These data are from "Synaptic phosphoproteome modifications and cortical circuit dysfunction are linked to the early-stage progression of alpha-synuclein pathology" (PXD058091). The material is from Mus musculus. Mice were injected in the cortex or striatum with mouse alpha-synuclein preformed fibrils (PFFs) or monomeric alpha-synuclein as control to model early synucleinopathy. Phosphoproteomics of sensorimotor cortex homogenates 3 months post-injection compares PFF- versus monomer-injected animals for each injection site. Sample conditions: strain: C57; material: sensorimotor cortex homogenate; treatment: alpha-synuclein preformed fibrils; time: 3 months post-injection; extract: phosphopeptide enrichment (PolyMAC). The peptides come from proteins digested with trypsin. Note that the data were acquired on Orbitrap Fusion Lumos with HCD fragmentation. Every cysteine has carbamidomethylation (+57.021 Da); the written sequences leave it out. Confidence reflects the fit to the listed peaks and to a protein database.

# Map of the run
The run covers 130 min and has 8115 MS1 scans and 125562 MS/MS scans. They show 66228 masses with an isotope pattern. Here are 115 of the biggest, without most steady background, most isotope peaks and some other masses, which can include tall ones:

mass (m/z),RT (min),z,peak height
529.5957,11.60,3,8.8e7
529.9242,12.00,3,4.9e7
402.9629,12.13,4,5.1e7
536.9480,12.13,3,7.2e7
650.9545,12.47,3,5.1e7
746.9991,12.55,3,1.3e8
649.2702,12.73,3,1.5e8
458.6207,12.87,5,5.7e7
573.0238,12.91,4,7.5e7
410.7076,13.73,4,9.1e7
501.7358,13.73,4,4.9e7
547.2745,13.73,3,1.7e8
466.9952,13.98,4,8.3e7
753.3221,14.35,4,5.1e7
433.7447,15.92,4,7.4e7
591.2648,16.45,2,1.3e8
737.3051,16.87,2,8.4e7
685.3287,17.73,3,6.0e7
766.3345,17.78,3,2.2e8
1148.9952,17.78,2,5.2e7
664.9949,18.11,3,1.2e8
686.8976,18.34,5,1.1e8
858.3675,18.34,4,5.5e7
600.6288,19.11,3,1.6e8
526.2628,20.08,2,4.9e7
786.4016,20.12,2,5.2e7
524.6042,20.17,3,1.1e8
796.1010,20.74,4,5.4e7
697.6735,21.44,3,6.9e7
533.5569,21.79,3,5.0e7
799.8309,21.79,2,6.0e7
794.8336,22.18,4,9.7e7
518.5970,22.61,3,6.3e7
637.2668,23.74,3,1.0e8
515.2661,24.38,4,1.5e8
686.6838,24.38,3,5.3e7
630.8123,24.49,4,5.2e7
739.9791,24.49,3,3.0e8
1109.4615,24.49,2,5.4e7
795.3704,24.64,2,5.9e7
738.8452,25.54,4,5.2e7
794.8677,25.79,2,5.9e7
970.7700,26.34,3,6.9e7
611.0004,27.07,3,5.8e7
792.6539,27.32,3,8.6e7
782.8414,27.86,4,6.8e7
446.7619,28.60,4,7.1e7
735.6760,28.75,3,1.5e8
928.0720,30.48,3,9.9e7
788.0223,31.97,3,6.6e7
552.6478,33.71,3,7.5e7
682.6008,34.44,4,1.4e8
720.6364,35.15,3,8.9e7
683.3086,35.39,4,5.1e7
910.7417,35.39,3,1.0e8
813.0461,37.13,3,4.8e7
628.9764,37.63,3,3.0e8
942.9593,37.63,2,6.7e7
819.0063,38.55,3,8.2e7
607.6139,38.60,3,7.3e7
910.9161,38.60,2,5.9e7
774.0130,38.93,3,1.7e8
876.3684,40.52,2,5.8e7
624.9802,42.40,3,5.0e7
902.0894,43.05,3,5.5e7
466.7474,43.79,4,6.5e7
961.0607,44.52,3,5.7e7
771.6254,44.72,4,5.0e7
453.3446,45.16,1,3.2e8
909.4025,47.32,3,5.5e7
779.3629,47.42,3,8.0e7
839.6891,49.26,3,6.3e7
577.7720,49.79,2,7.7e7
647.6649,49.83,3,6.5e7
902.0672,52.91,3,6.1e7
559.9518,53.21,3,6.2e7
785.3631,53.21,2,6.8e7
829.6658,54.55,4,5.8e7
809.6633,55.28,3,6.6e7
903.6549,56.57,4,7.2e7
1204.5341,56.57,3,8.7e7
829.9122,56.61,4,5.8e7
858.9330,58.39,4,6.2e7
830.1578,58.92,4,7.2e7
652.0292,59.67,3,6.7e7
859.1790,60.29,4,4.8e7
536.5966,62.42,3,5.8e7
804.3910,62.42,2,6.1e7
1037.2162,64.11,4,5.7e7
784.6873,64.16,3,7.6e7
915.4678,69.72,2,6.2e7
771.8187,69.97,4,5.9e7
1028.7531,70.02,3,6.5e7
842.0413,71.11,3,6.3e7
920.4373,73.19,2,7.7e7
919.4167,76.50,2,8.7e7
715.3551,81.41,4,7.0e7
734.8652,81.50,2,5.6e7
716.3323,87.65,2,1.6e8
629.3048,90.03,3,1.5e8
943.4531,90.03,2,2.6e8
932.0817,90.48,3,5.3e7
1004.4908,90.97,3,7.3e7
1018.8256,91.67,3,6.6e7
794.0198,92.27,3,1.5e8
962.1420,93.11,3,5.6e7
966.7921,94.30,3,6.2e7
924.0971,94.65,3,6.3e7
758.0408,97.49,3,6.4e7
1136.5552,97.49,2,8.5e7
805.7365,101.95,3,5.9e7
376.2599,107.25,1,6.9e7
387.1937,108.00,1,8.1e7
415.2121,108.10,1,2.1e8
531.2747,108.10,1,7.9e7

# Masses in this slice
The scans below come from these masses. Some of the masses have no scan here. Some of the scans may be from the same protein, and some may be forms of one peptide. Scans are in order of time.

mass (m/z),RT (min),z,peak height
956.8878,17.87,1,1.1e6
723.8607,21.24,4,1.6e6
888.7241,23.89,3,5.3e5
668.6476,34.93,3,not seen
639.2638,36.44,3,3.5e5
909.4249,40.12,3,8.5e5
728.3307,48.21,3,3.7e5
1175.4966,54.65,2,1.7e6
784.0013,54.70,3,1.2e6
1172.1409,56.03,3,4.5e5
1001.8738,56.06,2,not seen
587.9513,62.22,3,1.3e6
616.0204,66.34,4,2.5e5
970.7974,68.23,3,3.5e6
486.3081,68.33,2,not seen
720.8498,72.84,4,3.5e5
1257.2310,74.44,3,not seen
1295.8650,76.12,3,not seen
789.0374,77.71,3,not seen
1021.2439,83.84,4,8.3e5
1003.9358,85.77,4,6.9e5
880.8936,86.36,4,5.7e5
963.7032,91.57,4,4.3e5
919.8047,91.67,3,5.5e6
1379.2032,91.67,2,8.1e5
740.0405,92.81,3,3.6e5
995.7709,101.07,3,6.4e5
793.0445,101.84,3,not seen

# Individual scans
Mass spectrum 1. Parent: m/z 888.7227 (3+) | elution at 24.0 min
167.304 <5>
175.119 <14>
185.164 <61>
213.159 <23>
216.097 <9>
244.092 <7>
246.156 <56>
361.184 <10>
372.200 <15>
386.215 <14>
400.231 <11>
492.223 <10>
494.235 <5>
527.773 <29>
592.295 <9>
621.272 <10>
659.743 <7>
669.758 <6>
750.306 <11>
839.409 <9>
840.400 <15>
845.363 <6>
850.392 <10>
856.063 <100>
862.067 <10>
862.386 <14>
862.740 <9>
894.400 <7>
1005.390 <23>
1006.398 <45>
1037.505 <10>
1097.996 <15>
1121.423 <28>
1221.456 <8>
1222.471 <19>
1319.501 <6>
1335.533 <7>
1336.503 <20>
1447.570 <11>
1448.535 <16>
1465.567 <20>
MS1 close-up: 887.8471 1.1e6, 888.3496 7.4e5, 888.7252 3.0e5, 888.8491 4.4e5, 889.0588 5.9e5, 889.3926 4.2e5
Annotation:
m/z 175.119: y1
m/z 216.097: b2
m/z 244.092: GEG internal
m/z 246.156: y2
m/z 372.200: b3
m/z 386.215: y8++
m/z 400.231: y4
m/z 527.773: y11++
m/z 592.295: y12++
m/z 856.063: prec-H3PO4+++
m/z 1037.505: y11-NH3
m/z 1097.996: y21-H3PO4++
Possible peptides:
#1 SQRPS[+79.9663]LEEESEEEPGEGGTRPGAR (55%)
#2 SQRPSLEEES[+79.9663]EEEPGEGGTRPGAR (30%)
From: Protein phosphatase 1 regulatory subunit 3E (Ppp1r3e, Q8BRJ4)

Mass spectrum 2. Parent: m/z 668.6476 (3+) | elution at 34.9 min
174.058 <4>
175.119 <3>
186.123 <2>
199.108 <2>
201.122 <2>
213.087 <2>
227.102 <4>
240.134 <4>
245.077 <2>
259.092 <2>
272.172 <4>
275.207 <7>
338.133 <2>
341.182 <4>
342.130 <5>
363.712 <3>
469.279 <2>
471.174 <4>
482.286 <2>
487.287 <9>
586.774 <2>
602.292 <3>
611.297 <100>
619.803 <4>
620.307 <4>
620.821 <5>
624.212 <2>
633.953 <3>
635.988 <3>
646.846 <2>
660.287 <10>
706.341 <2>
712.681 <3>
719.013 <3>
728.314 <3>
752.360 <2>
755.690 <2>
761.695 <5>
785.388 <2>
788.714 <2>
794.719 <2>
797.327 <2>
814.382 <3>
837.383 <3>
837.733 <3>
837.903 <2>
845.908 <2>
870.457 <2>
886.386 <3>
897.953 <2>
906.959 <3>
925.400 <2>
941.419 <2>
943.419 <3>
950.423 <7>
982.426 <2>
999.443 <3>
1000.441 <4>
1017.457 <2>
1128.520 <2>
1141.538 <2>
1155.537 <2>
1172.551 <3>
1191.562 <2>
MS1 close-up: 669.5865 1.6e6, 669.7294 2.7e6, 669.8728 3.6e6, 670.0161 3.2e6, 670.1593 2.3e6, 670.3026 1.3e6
Annotation:
m/z 175.119: y1
m/z 706.341: y7
m/z 728.314: b12++
m/z 814.382: b14++
Possible peptides:
#1 CIDKIIGRCT[+79.9663]GTATNSR at M+1 (20%)
#2 QVRY[+79.9663]TASGCEVIAVNTR (10%)
From: Protein kinase C delta type (Prkcd, P28867), if the peptide is right

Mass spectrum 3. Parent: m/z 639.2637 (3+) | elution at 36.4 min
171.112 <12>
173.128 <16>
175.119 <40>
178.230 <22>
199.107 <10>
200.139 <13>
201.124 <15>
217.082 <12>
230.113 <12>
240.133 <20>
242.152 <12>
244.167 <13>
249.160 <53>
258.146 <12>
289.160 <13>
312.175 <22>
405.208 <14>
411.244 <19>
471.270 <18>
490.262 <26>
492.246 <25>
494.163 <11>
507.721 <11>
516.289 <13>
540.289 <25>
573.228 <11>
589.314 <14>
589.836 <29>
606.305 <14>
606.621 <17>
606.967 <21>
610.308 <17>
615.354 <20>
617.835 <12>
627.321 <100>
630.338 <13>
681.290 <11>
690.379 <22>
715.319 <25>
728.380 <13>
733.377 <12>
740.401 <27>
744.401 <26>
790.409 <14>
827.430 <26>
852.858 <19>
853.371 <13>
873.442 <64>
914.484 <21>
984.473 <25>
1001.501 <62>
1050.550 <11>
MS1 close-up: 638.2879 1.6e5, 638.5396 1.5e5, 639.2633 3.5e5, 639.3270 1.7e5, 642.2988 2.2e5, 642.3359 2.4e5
Annotation:
m/z 171.112: b2
m/z 175.119: y1
m/z 240.133: b3-H2O
m/z 258.146: b3
m/z 312.175: y2
m/z 411.244: y3
m/z 540.289: y4
m/z 573.228: b6-H2O
m/z 627.321: y5
m/z 715.319: y13-H3PO4++
m/z 740.401: y6
m/z 827.430: y7
m/z 852.858: y16-H3PO4++
m/z 914.484: y8
Possible peptides:
#1 IGSMSDES[+79.9663]DSSLSEVHR (40%)
#2 IGSMSDESDS[+79.9663]SLSEVHR (30%)
#3 IGSMS[+79.9663]DESDSSLSEVHR (20%)
From: a variant or close relative of Kinesin-like protein KIF21A (Kif21a, Q9QXL2)

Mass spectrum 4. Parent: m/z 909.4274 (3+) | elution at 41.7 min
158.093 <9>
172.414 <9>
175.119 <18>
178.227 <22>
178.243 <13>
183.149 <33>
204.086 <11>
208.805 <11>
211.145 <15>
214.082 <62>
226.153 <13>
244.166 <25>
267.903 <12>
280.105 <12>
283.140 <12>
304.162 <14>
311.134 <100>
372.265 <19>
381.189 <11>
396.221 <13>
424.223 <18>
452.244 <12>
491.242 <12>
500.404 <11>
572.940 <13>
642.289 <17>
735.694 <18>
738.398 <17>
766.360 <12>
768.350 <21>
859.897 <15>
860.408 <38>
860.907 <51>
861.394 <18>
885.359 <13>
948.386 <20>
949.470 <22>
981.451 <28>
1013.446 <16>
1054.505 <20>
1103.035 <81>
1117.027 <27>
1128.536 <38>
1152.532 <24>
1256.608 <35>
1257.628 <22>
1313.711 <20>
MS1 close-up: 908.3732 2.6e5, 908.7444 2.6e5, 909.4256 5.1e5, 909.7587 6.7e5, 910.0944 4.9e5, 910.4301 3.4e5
Annotation: -
Possible peptides: unidentified

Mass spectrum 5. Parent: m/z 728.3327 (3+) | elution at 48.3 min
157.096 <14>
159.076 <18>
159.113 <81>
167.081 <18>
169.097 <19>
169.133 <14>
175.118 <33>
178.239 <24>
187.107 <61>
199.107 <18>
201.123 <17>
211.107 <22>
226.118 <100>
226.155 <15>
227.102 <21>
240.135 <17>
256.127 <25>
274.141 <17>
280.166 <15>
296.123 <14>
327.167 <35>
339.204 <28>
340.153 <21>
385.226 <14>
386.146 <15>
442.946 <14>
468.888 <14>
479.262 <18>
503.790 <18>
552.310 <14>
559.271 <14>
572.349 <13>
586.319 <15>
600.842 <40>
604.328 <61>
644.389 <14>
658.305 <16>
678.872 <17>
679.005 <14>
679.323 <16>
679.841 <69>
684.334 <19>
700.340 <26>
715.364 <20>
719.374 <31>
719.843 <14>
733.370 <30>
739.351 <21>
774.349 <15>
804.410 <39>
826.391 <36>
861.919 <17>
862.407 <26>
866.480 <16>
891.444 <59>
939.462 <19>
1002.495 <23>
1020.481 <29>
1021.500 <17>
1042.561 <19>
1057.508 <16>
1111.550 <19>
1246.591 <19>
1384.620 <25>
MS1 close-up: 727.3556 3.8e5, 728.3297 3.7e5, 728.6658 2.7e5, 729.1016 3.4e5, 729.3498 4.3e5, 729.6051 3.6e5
Annotation:
m/z 159.113: a2
m/z 169.097: b2-H2O
m/z 187.107: b2
m/z 256.127: b3-H2O
m/z 274.141: b3
m/z 327.167: b4-H2O
m/z 339.204: PQI internal
m/z 586.319: y6-H2O
m/z 604.328: y6
m/z 658.305: y13-H3PO4++
m/z 715.364: y7-H2O
m/z 733.370: y7
m/z 804.410: y8
m/z 891.444: y9
m/z 1020.481: y10
m/z 1246.591: y12
Possible peptides:
#1 SVSAPQISS[+79.9663]PEESAEGADTIK (85%)
From: Protein FAM135B (Fam135b, Q9DAI6)

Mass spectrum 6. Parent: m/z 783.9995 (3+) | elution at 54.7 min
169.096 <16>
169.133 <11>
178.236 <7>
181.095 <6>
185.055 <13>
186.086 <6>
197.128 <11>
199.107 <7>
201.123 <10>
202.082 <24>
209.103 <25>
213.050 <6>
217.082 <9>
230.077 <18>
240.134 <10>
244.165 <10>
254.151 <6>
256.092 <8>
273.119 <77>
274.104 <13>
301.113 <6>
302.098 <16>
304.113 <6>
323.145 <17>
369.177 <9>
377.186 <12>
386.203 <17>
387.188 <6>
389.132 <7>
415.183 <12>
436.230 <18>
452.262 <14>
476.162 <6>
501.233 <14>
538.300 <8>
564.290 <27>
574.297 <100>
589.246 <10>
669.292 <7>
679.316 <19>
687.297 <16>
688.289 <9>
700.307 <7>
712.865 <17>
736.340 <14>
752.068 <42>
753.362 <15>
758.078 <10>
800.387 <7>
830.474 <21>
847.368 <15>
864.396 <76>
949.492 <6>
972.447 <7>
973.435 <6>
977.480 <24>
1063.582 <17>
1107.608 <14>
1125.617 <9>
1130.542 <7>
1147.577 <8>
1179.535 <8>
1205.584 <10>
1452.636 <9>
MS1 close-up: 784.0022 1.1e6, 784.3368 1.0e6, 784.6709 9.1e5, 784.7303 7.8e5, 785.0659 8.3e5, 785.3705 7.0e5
Annotation:
m/z 186.086: GQ internal
m/z 201.123: LS internal
m/z 202.082: y2-H3PO4
m/z 209.103: b2
m/z 217.082: DT internal
m/z 256.092: DTG-H2O internal
m/z 273.119: y3-H3PO4
m/z 274.104: DTG internal
m/z 301.113: QDG internal
m/z 302.098: GED internal
m/z 304.113: SDT internal
m/z 323.145: b3
m/z 386.203: y4-H3PO4
m/z 387.188: TGDL internal
m/z 389.132: DTGD internal
m/z 415.183: DLGE internal
m/z 436.230: b4
m/z 501.233: y5-H3PO4
m/z 564.290: b5
m/z 679.316: b6
m/z 687.297: y7-H3PO4
m/z 736.340: b7
m/z 800.387: y8-H3PO4
m/z 847.368: b8-NH3
m/z 864.396: b8
m/z 977.480: b9
m/z 1179.535: b11
m/z 1452.636: b14
Possible peptides:
#1 AHNLQDGQLSDTGDLGEDIAS[+79.9663]N (98%)
From: Kinesin-like protein KIF21A (Kif21a, Q9QXL2)

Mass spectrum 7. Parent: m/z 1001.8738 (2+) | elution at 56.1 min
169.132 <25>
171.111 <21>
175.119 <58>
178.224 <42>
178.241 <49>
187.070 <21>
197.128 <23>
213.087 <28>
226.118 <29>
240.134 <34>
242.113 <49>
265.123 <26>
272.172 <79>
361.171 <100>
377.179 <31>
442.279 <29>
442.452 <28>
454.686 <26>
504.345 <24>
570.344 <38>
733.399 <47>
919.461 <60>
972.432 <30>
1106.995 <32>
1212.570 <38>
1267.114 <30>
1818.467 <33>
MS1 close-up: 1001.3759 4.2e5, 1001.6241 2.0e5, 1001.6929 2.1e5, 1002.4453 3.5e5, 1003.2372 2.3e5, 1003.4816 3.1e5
Annotation: -
Possible peptides: unidentified

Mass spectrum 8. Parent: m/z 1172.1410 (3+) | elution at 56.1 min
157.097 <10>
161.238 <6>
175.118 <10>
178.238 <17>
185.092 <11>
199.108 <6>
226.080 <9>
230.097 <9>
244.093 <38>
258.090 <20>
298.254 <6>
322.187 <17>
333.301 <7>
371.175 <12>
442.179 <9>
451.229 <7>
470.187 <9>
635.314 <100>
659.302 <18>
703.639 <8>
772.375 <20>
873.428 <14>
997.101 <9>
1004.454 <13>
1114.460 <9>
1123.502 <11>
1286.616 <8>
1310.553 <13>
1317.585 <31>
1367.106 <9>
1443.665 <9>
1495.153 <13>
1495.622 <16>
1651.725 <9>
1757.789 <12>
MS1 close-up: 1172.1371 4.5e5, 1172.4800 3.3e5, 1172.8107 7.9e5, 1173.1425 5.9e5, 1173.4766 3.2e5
Annotation:
m/z 157.097: GV internal
m/z 175.118: y1
m/z 185.092: PS internal
m/z 226.080: b2-H2O
m/z 230.097: PC-CO internal
m/z 244.093: b2
m/z 258.090: PC internal
m/z 322.187: y2
m/z 371.175: PCL internal
m/z 451.229: y3
m/z 635.314: y5
m/z 659.302: y11++
m/z 772.375: y6
m/z 873.428: y7
m/z 1004.454: y8
m/z 1114.460: y20++
m/z 1317.585: y11
m/z 1495.153: y28-H3PO4++
m/z 1495.622: y27++
m/z 1757.789: y16-H3PO4
Possible peptides:
#1 DQPSPCLSSAEDSGVEEGQGS[+79.9663]PSEMTHPSEFR (65%)
#2 DQPSPCLSSAEDS[+79.9663]GVEEGQGSPSEMTHPSEFR (10%)
#3 DQPS[+79.9663]PCLSSAEDSGVEEGQGSPSEMTHPSEFR (5%)
From: Pleckstrin homology domain-containing family M member 2 (Plekhm2, Q80TQ5)

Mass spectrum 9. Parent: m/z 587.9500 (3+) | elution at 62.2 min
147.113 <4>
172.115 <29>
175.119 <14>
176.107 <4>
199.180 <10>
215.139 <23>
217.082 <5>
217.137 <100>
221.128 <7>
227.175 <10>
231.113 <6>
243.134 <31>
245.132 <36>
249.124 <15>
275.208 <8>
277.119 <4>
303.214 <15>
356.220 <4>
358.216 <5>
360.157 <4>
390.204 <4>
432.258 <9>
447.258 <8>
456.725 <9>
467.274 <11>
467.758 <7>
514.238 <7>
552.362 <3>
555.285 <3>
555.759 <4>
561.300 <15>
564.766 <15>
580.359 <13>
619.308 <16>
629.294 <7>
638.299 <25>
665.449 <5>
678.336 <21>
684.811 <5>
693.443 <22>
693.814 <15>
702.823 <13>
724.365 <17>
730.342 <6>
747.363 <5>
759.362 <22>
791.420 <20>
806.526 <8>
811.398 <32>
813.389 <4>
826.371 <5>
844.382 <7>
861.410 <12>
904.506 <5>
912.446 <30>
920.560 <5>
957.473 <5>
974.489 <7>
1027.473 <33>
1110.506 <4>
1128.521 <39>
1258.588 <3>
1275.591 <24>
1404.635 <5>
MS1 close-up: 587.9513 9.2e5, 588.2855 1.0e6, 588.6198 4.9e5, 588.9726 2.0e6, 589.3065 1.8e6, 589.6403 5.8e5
Annotation:
m/z 175.119: y1
m/z 199.180: LL-CO internal
m/z 215.139: LE-CO internal
m/z 217.082: TD internal
m/z 217.137: a2
m/z 221.128: FT-CO internal
m/z 227.175: LL internal
m/z 231.113: FT-H2O internal
m/z 243.134: LE internal
m/z 245.132: b2
m/z 249.124: FT internal
m/z 277.119: EF internal
m/z 303.214: y2
m/z 356.220: LLE internal
m/z 358.216: b3
m/z 390.204: LEF internal
m/z 432.258: y3
m/z 456.725: y7++
m/z 514.238: y8++
m/z 555.759: y9-H2O++
m/z 561.300: y4
m/z 564.766: y9++
m/z 629.294: y10-H2O++
m/z 638.299: y10++
m/z 693.814: y11-H2O++
m/z 702.823: y11++
m/z 724.365: y5
m/z 759.362: y12++
m/z 811.398: y6
m/z 912.446: y7
m/z 1027.473: y8
m/z 1110.506: y9-H2O
m/z 1128.521: y9
m/z 1275.591: y10
m/z 1404.635: y11
Possible peptides:
#1 MLLEFTDTSYEEKR (99%)
From: Glutathione S-transferase Mu 5 (Gstm5, P48774)

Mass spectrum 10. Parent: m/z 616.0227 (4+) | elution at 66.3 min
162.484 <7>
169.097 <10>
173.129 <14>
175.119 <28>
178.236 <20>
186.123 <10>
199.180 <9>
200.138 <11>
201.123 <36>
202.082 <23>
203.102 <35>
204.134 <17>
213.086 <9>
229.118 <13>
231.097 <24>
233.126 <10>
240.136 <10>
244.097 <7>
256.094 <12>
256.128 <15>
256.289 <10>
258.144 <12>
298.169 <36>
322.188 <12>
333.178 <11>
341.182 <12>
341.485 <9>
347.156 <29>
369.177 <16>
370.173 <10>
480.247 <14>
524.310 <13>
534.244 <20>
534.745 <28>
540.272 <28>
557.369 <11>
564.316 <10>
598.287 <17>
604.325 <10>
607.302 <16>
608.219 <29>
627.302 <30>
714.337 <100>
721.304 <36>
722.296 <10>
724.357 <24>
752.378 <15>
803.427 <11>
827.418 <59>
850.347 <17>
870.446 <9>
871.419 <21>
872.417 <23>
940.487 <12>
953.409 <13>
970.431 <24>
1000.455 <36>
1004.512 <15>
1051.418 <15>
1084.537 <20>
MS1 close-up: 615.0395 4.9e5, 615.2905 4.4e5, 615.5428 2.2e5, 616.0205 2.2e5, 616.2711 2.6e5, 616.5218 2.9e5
Annotation:
m/z 175.119: y1
m/z 258.144: GSI internal
m/z 540.272: y4
m/z 598.287: y11-H2O++
m/z 607.302: y11++
m/z 608.219: b6-H3PO4
m/z 627.302: y5
m/z 714.337: y6
m/z 721.304: b7-H3PO4
m/z 827.418: y7
m/z 850.347: b8-H3PO4
m/z 940.487: y8
m/z 953.409: y17-NH3++
m/z 1051.418: b10-H3PO4
m/z 1084.537: y10
Possible peptides:
#1 RSS[+79.9663]AGS[+79.9663]LESNVEGSIISSPHMR (35%)
#2 RS[+79.9663]SAGS[+79.9663]LESNVEGSIISSPHMR (35%)
#3 RS[+79.9663]S[+79.9663]AGSLESNVEGSIISSPHMR (25%)
From: IQ motif and Sec7 domain 1 (Iqsec1, E9PUA3)

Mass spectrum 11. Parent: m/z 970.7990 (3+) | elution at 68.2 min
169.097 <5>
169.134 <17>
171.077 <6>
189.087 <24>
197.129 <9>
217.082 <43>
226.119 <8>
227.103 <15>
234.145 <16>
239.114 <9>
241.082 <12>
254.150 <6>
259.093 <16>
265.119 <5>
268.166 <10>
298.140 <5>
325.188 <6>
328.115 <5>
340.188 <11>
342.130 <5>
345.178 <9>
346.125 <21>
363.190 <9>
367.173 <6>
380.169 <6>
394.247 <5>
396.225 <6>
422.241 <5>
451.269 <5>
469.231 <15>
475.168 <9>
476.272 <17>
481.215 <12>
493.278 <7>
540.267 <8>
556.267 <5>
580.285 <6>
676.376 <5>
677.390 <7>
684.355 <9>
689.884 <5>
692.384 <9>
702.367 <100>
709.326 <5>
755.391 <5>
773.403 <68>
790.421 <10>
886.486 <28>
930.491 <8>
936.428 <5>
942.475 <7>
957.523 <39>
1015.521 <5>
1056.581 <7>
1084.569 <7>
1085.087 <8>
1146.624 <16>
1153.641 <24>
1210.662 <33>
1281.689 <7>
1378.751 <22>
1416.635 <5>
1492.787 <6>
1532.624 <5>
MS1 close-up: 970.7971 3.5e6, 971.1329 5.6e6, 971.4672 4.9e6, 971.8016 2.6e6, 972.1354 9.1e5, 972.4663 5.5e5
Annotation:
m/z 169.097: PA internal
m/z 169.134: PV-CO internal
m/z 189.087: a2
m/z 197.129: PV internal
m/z 217.082: b2
m/z 226.119: PAG internal
m/z 227.103: PE internal
m/z 234.145: y2
m/z 239.114: TH internal
m/z 241.082: EE-H2O internal
m/z 254.150: GPV internal
m/z 259.093: EE internal
m/z 268.166: PVA internal
m/z 298.140: APE internal
m/z 325.188: AGPV internal
m/z 328.115: b3-H2O
m/z 340.188: PEL internal
m/z 345.178: y3-H2O
m/z 346.125: b3
m/z 363.190: y3
m/z 367.173: THQ internal
m/z 380.169: HQN internal
m/z 422.241: PAGPV internal
m/z 451.269: LVTH internal
m/z 469.231: PELE internal
m/z 475.168: b4
m/z 476.272: y4
m/z 481.215: THQN internal
m/z 493.278: PAGPVA internal
m/z 676.376: PLVTHQ internal
m/z 684.355: y6-H2O
m/z 689.884: y14++
m/z 702.367: y6
m/z 755.391: y7-H2O
m/z 773.403: y7
m/z 886.486: y8
m/z 957.523: y9
m/z 1056.581: y10
m/z 1084.569: y21++
m/z 1153.641: y11
m/z 1210.662: y12
m/z 1281.689: y13
m/z 1378.751: y14
m/z 1492.787: y15
m/z 1532.624: b13
Possible peptides:
#1 SEEETS[+79.9663]PLVTHQNPAGPVAIAPELESK (85%)
#2 SEEET[+79.9663]SPLVTHQNPAGPVAIAPELESK (10%)
From: Neutral amino acid transporter A (Slc1a4, O35874)

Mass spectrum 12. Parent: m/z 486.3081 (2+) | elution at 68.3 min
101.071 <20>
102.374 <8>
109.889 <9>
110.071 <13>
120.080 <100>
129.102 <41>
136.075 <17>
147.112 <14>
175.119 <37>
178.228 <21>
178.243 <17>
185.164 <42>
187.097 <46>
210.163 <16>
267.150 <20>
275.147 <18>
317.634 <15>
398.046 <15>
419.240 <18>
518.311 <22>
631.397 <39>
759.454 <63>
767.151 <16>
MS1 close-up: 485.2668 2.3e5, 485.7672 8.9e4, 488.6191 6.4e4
Annotation:
m/z 101.071: imm. Q
m/z 175.119: y1
m/z 185.164: a2
m/z 419.240: y3
m/z 518.311: y4
m/z 631.397: y5
m/z 759.454: y6
Possible peptides:
#1 VIQIVLMR (99%)
From: Protein kinase C delta type (Prkcd, P28867)

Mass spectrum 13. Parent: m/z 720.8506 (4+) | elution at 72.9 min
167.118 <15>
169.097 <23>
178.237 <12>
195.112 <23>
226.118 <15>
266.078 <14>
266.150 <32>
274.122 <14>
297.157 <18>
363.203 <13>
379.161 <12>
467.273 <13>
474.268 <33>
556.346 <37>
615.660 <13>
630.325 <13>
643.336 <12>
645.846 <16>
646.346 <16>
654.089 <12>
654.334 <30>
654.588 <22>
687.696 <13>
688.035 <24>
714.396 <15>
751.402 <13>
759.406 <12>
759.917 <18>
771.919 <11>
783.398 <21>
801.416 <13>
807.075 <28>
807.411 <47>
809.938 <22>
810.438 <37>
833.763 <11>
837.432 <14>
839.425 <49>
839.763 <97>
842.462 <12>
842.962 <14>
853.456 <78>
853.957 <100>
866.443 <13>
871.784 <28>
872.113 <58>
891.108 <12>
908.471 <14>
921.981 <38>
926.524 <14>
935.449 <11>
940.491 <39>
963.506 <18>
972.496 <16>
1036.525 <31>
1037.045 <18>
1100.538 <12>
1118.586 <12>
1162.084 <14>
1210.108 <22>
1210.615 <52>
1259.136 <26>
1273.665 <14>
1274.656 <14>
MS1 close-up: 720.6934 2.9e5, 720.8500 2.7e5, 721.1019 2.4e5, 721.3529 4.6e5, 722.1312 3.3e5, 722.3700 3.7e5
Annotation:
m/z 274.122: b2
m/z 556.346: y5
m/z 714.396: y12++
m/z 926.524: y8
Possible peptides:
#1 LCY[+79.9663]NSNHENLKPQYLEQLPAQLK (50%)
#2 LCYNSNHENLKPQY[+79.9663]LEQLPAQLK (5%)
From: Glutathione S-transferase Mu 5 (Gstm5, P48774), if the peptide is right

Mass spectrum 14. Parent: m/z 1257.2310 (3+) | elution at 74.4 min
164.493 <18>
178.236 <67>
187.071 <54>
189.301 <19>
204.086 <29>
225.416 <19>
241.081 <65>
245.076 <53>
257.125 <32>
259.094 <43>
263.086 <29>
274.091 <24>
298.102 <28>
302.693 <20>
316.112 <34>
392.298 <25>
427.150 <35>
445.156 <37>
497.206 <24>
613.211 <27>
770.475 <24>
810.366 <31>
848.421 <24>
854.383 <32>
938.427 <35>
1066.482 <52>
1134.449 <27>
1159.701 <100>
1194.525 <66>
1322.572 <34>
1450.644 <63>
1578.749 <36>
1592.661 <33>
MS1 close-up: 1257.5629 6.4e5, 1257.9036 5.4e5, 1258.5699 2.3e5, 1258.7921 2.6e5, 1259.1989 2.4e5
Annotation:
m/z 245.076: y2-H2O
m/z 263.086: y2
m/z 298.102: GEE-H2O internal
m/z 316.112: GEE internal
m/z 445.156: GEEE internal
m/z 810.366: b7
m/z 938.427: b8
m/z 1066.482: b9
m/z 1134.449: y10
m/z 1194.525: b10
m/z 1322.572: b11
m/z 1450.644: b12
Possible peptides:
#1 AACEQLHQQQQQQQEETTAATLLLQGEEEGEED (90%)
From: Transcriptional activator protein Pur-alpha (Pura, P42669)

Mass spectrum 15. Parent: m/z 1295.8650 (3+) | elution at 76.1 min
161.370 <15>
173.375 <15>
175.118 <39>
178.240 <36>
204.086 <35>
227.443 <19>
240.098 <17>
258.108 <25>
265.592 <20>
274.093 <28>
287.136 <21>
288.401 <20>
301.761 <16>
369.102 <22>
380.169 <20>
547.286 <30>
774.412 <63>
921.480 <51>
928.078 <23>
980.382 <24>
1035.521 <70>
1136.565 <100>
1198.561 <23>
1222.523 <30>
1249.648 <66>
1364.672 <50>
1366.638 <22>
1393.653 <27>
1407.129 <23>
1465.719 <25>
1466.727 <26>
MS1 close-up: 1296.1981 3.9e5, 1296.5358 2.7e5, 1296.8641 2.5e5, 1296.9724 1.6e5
Annotation:
m/z 175.118: y1
m/z 240.098: b2-H2O
m/z 258.108: b2
m/z 287.136: QTG internal
m/z 547.286: y4
m/z 774.412: y6
m/z 921.480: y7
m/z 980.382: b9-H2O
m/z 1035.521: y8
m/z 1136.565: y9
m/z 1222.523: b11-H2O
m/z 1249.648: y10
m/z 1364.672: y11
m/z 1465.719: y12
m/z 1466.727: y12 iso1
Possible peptides:
#1 EQTGQMADHLEGLS[+79.9663]S[+79.9663]DDEETSTDITNFNLEKDR (20%)
#2 EQTGQMADHLEGLSS[+79.9663]DDEETS[+79.9663]TDITNFNLEKDR (10%)
#3 EQTGQMADHLEGLS[+79.9663]SDDEETS[+79.9663]TDITNFNLEKDR (10%)
#4 EQT[+79.9663]GQMADHLEGLSS[+79.9663]DDEETSTDITNFNLEKDR (10%)
From: PAX3- and PAX7-binding protein 1 (Paxbp1, P58501), if the peptide is right

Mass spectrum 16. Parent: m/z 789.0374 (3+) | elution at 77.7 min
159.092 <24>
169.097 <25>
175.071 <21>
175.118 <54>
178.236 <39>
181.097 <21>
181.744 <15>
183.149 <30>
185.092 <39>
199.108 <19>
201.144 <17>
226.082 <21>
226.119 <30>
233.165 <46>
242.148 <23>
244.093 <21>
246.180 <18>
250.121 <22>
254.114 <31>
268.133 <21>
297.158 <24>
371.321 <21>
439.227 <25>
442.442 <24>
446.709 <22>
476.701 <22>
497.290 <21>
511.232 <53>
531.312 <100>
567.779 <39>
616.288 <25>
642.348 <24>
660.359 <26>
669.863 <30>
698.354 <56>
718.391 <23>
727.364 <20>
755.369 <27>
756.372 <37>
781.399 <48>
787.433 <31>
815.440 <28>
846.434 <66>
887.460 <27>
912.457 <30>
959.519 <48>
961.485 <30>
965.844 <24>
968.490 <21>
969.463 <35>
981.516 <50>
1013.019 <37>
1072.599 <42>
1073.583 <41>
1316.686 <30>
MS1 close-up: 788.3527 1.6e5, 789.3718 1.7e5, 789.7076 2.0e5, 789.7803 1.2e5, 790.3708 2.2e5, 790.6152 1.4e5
Annotation:
m/z 159.092: imm. W
m/z 175.071: b2
m/z 244.093: b3-H3PO4
m/z 246.180: y2
m/z 531.312: y5
m/z 642.348: y6-H2O
m/z 660.359: y6
m/z 669.863: y11++
m/z 756.372: prec-H3PO4+++
m/z 846.434: y7
m/z 959.519: y8
m/z 1072.599: y9
Possible peptides:
#1 SSS[+79.9663]PSASLTEHELLWEPTSVK (60%)
#2 SSSPSAS[+79.9663]LTEHELLWEPTSVK (10%)
#3 SSSPS[+79.9663]ASLTEHELLWEPTSVK (10%)
From: Nuclear receptor binding SET domain protein 2 (Nsd2, D3Z3E0)

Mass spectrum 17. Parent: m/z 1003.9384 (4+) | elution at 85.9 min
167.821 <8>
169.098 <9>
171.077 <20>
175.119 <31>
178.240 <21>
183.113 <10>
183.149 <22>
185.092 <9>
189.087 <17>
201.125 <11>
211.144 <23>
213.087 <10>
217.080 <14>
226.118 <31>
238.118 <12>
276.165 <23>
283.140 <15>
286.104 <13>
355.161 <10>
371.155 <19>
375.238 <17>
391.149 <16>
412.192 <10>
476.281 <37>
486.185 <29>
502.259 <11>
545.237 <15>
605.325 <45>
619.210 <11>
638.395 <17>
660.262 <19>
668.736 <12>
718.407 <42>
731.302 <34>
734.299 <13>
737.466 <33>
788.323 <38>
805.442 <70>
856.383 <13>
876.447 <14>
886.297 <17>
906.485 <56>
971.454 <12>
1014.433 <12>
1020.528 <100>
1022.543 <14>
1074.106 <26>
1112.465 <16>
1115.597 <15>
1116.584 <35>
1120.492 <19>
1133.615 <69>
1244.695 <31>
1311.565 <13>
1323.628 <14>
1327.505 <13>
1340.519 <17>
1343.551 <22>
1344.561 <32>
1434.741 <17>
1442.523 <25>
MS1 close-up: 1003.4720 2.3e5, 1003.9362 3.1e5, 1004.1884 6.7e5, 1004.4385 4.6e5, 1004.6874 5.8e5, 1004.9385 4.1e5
Annotation:
m/z 171.077: TS-H2O internal
m/z 175.119: y1
m/z 183.113: SL-H2O internal
m/z 185.092: PS internal
m/z 189.087: TS internal
m/z 201.125: SL internal
m/z 217.080: SE internal
m/z 226.118: PQ internal
m/z 276.165: y2
m/z 283.140: GPQ internal
m/z 355.161: PQE internal
m/z 371.155: PSAD internal
m/z 375.238: y3
m/z 476.281: y4
m/z 486.185: PSADD internal
m/z 502.259: y9-NH3++
m/z 545.237: b5-H3PO4
m/z 605.325: y5
m/z 660.262: b6-H3PO4
m/z 718.407: y6
m/z 731.302: b7-H3PO4
m/z 788.323: b8-H3PO4
m/z 805.442: y7
m/z 886.297: b8
m/z 906.485: y8
m/z 1020.528: y9
m/z 1115.597: y10-H2O
m/z 1116.584: y10-NH3
m/z 1133.615: y10
m/z 1343.551: b13-H3PO4
m/z 1344.561: b13-H3PO4 iso1
m/z 1434.741: y13
Possible peptides:
#1 KS[+79.9663]MSEDAGPQESNPSADDFTSESTSDVLNTSLETVTR (50%)
#2 KSMS[+79.9663]EDAGPQESNPSADDFTSESTSDVLNTSLETVTR (50%)
From: Late secretory pathway protein AVL9 homolog (Avl9, Q80U56)

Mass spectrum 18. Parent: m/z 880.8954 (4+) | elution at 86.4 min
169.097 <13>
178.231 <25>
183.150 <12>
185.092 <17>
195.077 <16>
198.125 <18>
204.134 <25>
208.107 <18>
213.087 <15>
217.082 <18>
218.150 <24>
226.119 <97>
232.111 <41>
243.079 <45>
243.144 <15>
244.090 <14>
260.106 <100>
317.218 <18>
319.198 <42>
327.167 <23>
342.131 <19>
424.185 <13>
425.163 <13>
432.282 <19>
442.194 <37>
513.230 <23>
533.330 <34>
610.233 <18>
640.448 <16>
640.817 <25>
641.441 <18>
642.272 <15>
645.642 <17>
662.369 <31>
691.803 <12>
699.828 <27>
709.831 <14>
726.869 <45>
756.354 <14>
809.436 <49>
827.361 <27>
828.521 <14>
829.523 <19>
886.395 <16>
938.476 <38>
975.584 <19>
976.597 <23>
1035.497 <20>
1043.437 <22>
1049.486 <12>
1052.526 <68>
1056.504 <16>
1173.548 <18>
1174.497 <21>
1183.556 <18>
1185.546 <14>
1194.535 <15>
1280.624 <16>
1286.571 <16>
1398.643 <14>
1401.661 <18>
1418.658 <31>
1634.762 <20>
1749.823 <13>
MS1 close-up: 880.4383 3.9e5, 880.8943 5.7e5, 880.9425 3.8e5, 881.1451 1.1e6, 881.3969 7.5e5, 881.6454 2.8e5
Annotation:
m/z 218.150: y2
m/z 232.111: a2
m/z 260.106: b2
m/z 319.198: y3
m/z 327.167: PQT internal
m/z 432.282: y4
m/z 442.194: PQTD internal
m/z 513.230: PQTDA internal
m/z 533.330: y5
m/z 640.817: y11++
m/z 642.272: PQTDAE internal
m/z 662.369: y6
m/z 809.436: y7
m/z 938.476: y8
m/z 1035.497: y9-NH3
m/z 1052.526: y9
m/z 1183.556: y10
m/z 1280.624: y11
Possible peptides:
#1 VCPQTDAENATDNKLISESS[+79.9663]PMNEFETLTAK (30%)
#2 VCPQTDAENATDNKLIS[+79.9663]ESSPMNEFETLTAK (15%)
#3 VCPQT[+79.9663]DAENATDNKLISESSPMNEFETLTAK (15%)
#4 VCPQTDAENATDNKLISES[+79.9663]SPMNEFETLTAK (15%)
From: Kinesin-like protein KIF21A (Kif21a, Q9QXL2), if the peptide is right

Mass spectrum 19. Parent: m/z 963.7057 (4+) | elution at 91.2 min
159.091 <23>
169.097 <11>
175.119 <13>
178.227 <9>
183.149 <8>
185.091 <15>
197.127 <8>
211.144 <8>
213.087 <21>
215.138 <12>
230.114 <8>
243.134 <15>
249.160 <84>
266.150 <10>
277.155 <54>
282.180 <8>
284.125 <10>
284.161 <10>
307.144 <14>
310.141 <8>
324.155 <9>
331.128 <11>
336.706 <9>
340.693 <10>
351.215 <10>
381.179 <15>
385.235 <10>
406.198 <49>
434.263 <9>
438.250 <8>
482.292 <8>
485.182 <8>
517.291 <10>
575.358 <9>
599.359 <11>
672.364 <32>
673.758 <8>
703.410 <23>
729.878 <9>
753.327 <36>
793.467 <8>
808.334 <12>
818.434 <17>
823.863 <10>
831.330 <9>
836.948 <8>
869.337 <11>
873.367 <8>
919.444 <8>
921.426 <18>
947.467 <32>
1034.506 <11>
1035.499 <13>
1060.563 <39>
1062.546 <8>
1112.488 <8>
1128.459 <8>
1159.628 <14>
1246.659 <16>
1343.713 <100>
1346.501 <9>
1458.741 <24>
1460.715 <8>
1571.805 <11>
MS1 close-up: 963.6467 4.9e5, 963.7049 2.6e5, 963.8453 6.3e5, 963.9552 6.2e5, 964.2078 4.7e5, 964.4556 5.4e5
Annotation:
m/z 159.091: imm. W
m/z 175.119: y1
m/z 183.149: LP-CO internal
m/z 185.091: PS internal
m/z 197.127: TL-H2O internal
m/z 211.144: LP internal
m/z 213.087: DP internal
m/z 215.138: TL internal
m/z 243.134: LE internal
m/z 249.160: a2
m/z 266.150: PSV-H2O internal
m/z 277.155: b2
m/z 284.161: PSV internal
m/z 351.215: PPR internal
m/z 406.198: b3
m/z 672.364: y12++
m/z 703.410: y6
m/z 729.878: y13++
m/z 818.434: y7
m/z 836.948: y15++
m/z 947.467: y8
m/z 1060.563: y9
m/z 1159.628: y10
m/z 1246.659: y11
m/z 1343.713: y12
m/z 1458.741: y13
m/z 1571.805: y14
Possible peptides:
#1 YLELPPRPS[+79.9663]PESSESDWETLDPSVLEDASLKER (60%)
#2 YLELPPRPSPES[+79.9663]SESDWETLDPSVLEDASLKER (10%)
#3 YLELPPRPSPESS[+79.9663]ESDWETLDPSVLEDASLKER (10%)
#4 YLELPPRPSPESSES[+79.9663]DWETLDPSVLEDASLKER (10%)
From: Late secretory pathway protein AVL9 homolog (Avl9, Q80U56)

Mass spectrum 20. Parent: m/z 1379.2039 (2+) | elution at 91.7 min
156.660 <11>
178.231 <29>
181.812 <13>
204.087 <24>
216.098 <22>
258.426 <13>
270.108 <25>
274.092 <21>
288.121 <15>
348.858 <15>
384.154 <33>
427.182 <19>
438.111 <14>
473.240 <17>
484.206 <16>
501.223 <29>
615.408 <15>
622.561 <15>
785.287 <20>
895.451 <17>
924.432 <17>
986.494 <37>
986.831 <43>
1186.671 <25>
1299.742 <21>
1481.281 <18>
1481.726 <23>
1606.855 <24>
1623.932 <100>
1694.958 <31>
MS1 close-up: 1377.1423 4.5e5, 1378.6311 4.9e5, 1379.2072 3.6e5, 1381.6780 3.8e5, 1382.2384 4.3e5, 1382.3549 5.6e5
Annotation:
m/z 216.098: TN internal
m/z 270.108: b3-H2O
m/z 288.121: b3
m/z 384.154: b4-H2O
m/z 484.206: b5-NH3
m/z 501.223: b5
m/z 615.408: y5
m/z 785.287: b8-NH3
m/z 1186.671: y10
m/z 1299.742: y11
m/z 1623.932: y14
m/z 1694.958: y15
Possible peptides:
#1 DATNVGDEGGFAPNILENKEALELLK (90%)
From: Alpha-enolase (Eno1, P17182)

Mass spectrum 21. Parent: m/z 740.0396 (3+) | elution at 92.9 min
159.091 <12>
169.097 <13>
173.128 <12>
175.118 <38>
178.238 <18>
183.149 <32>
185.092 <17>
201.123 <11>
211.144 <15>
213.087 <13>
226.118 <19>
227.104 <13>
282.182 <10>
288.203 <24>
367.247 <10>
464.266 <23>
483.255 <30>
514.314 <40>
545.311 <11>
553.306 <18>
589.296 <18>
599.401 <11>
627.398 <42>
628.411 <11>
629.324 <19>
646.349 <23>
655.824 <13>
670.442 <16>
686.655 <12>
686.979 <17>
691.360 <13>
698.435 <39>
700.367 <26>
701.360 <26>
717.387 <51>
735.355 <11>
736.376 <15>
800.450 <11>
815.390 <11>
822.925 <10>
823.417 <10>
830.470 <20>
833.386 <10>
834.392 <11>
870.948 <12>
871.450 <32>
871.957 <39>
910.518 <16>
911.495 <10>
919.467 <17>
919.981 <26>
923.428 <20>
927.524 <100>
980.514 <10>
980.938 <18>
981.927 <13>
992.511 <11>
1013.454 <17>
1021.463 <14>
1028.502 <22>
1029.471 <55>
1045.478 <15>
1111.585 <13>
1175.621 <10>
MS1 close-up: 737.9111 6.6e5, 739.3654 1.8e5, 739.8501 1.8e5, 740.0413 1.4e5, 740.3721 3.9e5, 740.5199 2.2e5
Annotation:
m/z 175.118: y1
m/z 227.104: b2
m/z 282.182: PIA internal
m/z 288.203: y2
m/z 464.266: y8++
m/z 629.324: y5-NH3
m/z 646.349: y5
m/z 700.367: y6-NH3
m/z 717.387: y6
m/z 830.470: y7
m/z 927.524: y8
Possible peptides:
#1 EPT[+79.9663]PSIASDISLPIATQELR (30%)
#2 EPTPS[+79.9663]IASDISLPIATQELR (30%)
#3 EPTPSIASDIS[+79.9663]LPIATQELR (20%)
#4 EPTPSIAS[+79.9663]DISLPIATQELR (10%)
From: Extended synaptotagmin-2 (Esyt2, Q3TZZ7)

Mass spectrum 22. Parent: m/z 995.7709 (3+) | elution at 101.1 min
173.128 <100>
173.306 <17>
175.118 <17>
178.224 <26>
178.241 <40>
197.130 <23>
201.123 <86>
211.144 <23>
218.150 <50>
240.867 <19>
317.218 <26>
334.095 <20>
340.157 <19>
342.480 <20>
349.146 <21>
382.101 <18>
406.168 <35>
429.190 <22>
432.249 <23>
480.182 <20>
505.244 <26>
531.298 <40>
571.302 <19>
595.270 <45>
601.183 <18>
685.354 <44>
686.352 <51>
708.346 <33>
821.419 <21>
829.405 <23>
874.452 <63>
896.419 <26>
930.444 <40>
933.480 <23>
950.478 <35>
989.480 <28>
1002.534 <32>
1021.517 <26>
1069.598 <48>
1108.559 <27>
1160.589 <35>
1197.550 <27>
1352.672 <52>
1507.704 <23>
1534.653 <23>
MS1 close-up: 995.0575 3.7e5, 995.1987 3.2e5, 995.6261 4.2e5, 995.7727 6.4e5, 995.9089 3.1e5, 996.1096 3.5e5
Annotation:
m/z 175.118: y1
m/z 595.270: y5
m/z 708.346: y6
m/z 950.478: y8
m/z 1021.517: y9
m/z 1108.559: y10
m/z 1352.672: y12
m/z 1534.653: b13-H3PO4
Possible peptides:
#1 MVCDVVS[+79.9663]RMEDTEPFSAELLSAMMR at M+1 (65%)
#2 MVCDVVSRMEDT[+79.9663]EPFSAELLSAMMR at M+1 (20%)
From: Guanine nucleotide-binding protein G(o) subunit alpha (Gnao1, P18872)

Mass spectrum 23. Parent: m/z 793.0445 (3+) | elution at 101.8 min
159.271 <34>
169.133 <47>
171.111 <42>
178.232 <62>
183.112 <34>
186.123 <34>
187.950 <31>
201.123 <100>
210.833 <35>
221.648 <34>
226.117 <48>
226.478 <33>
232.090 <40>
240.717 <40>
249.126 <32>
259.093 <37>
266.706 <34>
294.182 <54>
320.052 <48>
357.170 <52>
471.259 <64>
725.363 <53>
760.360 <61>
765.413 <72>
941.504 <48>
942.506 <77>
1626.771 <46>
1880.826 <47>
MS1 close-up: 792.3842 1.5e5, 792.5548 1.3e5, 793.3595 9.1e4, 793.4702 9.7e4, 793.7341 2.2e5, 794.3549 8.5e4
Annotation: -
Possible peptides: unknown

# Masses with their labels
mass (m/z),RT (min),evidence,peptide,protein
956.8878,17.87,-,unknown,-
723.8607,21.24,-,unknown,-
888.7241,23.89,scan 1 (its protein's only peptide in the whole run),SQRPS[+79.9663]LEEESEEEPGEGGTRPGAR (site uncertain),Ppp1r3e (rests on one peptide)
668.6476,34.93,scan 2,CIDKIIGRCT[+79.9663]GTATNSR at M+1 (only a guess),"Prkcd, if the peptide is right"
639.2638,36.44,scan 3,IGSMSDES[+79.9663]DSSLSEVHR (site uncertain),a variant or close relative of Kif21a
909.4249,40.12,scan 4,unknown,-
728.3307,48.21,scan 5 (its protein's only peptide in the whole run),SVSAPQISS[+79.9663]PEESAEGADTIK,Fam135b (rests on one peptide)
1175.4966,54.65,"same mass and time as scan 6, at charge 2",AHNLQDGQLSDTGDLGEDIAS[+79.9663]N,Kif21a
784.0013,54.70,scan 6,AHNLQDGQLSDTGDLGEDIAS[+79.9663]N,Kif21a
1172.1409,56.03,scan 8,DQPSPCLSSAEDSGVEEGQGS[+79.9663]PSEMTHPSEFR (site uncertain),Plekhm2
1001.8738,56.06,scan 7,unknown,-
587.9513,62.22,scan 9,MLLEFTDTSYEEKR,Gstm5
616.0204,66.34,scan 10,RSS[+79.9663]AGS[+79.9663]LESNVEGSIISSPHMR (site uncertain),Iqsec1
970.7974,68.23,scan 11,SEEETS[+79.9663]PLVTHQNPAGPVAIAPELESK (site uncertain),Slc1a4
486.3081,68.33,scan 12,VIQIVLMR,Prkcd
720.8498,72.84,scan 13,LCY[+79.9663]NSNHENLKPQYLEQLPAQLK (uncertain),"Gstm5, if the peptide is right"
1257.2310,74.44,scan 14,AACEQLHQQQQQQQEETTAATLLLQGEEEGEED,Pura
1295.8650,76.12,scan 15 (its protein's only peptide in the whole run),EQTGQMADHLEGLS[+79.9663]S[+79.9663]DDEETSTDITNFNLEKDR (only a guess),"Paxbp1, if the peptide is right (rests on one peptide)"
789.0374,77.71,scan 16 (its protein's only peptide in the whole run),SSS[+79.9663]PSASLTEHELLWEPTSVK (site uncertain),Nsd2 (rests on one peptide)
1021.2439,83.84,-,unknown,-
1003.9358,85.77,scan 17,KS[+79.9663]MSEDAGPQESNPSADDFTSESTSDVLNTSLETVTR (site uncertain),Avl9
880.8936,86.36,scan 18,VCPQTDAENATDNKLISESS[+79.9663]PMNEFETLTAK (only a guess),"Kif21a, if the peptide is right"
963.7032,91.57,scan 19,YLELPPRPS[+79.9663]PESSESDWETLDPSVLEDASLKER (site uncertain),Avl9
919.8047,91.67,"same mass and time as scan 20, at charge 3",DATNVGDEGGFAPNILENKEALELLK,Eno1
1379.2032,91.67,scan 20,DATNVGDEGGFAPNILENKEALELLK,Eno1
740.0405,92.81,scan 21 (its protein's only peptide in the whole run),EPT[+79.9663]PSIASDISLPIATQELR (site uncertain),Esyt2 (rests on one peptide)
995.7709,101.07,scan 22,MVCDVVS[+79.9663]RMEDTEPFSAELLSAMMR at M+1 (site uncertain),Gnao1
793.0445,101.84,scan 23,unknown,-

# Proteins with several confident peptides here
- Scans 3 and 6: 2 peptides of Kinesin-like protein KIF21A (Kif21a, Q9QXL2) or of its close relatives. Scan 18 may belong here too.
- Scans 17 and 19: 2 peptides of Late secretory pathway protein AVL9 homolog (Avl9, Q80U56). These scans cover residues 243-279 and 316-348 of its 649 residues.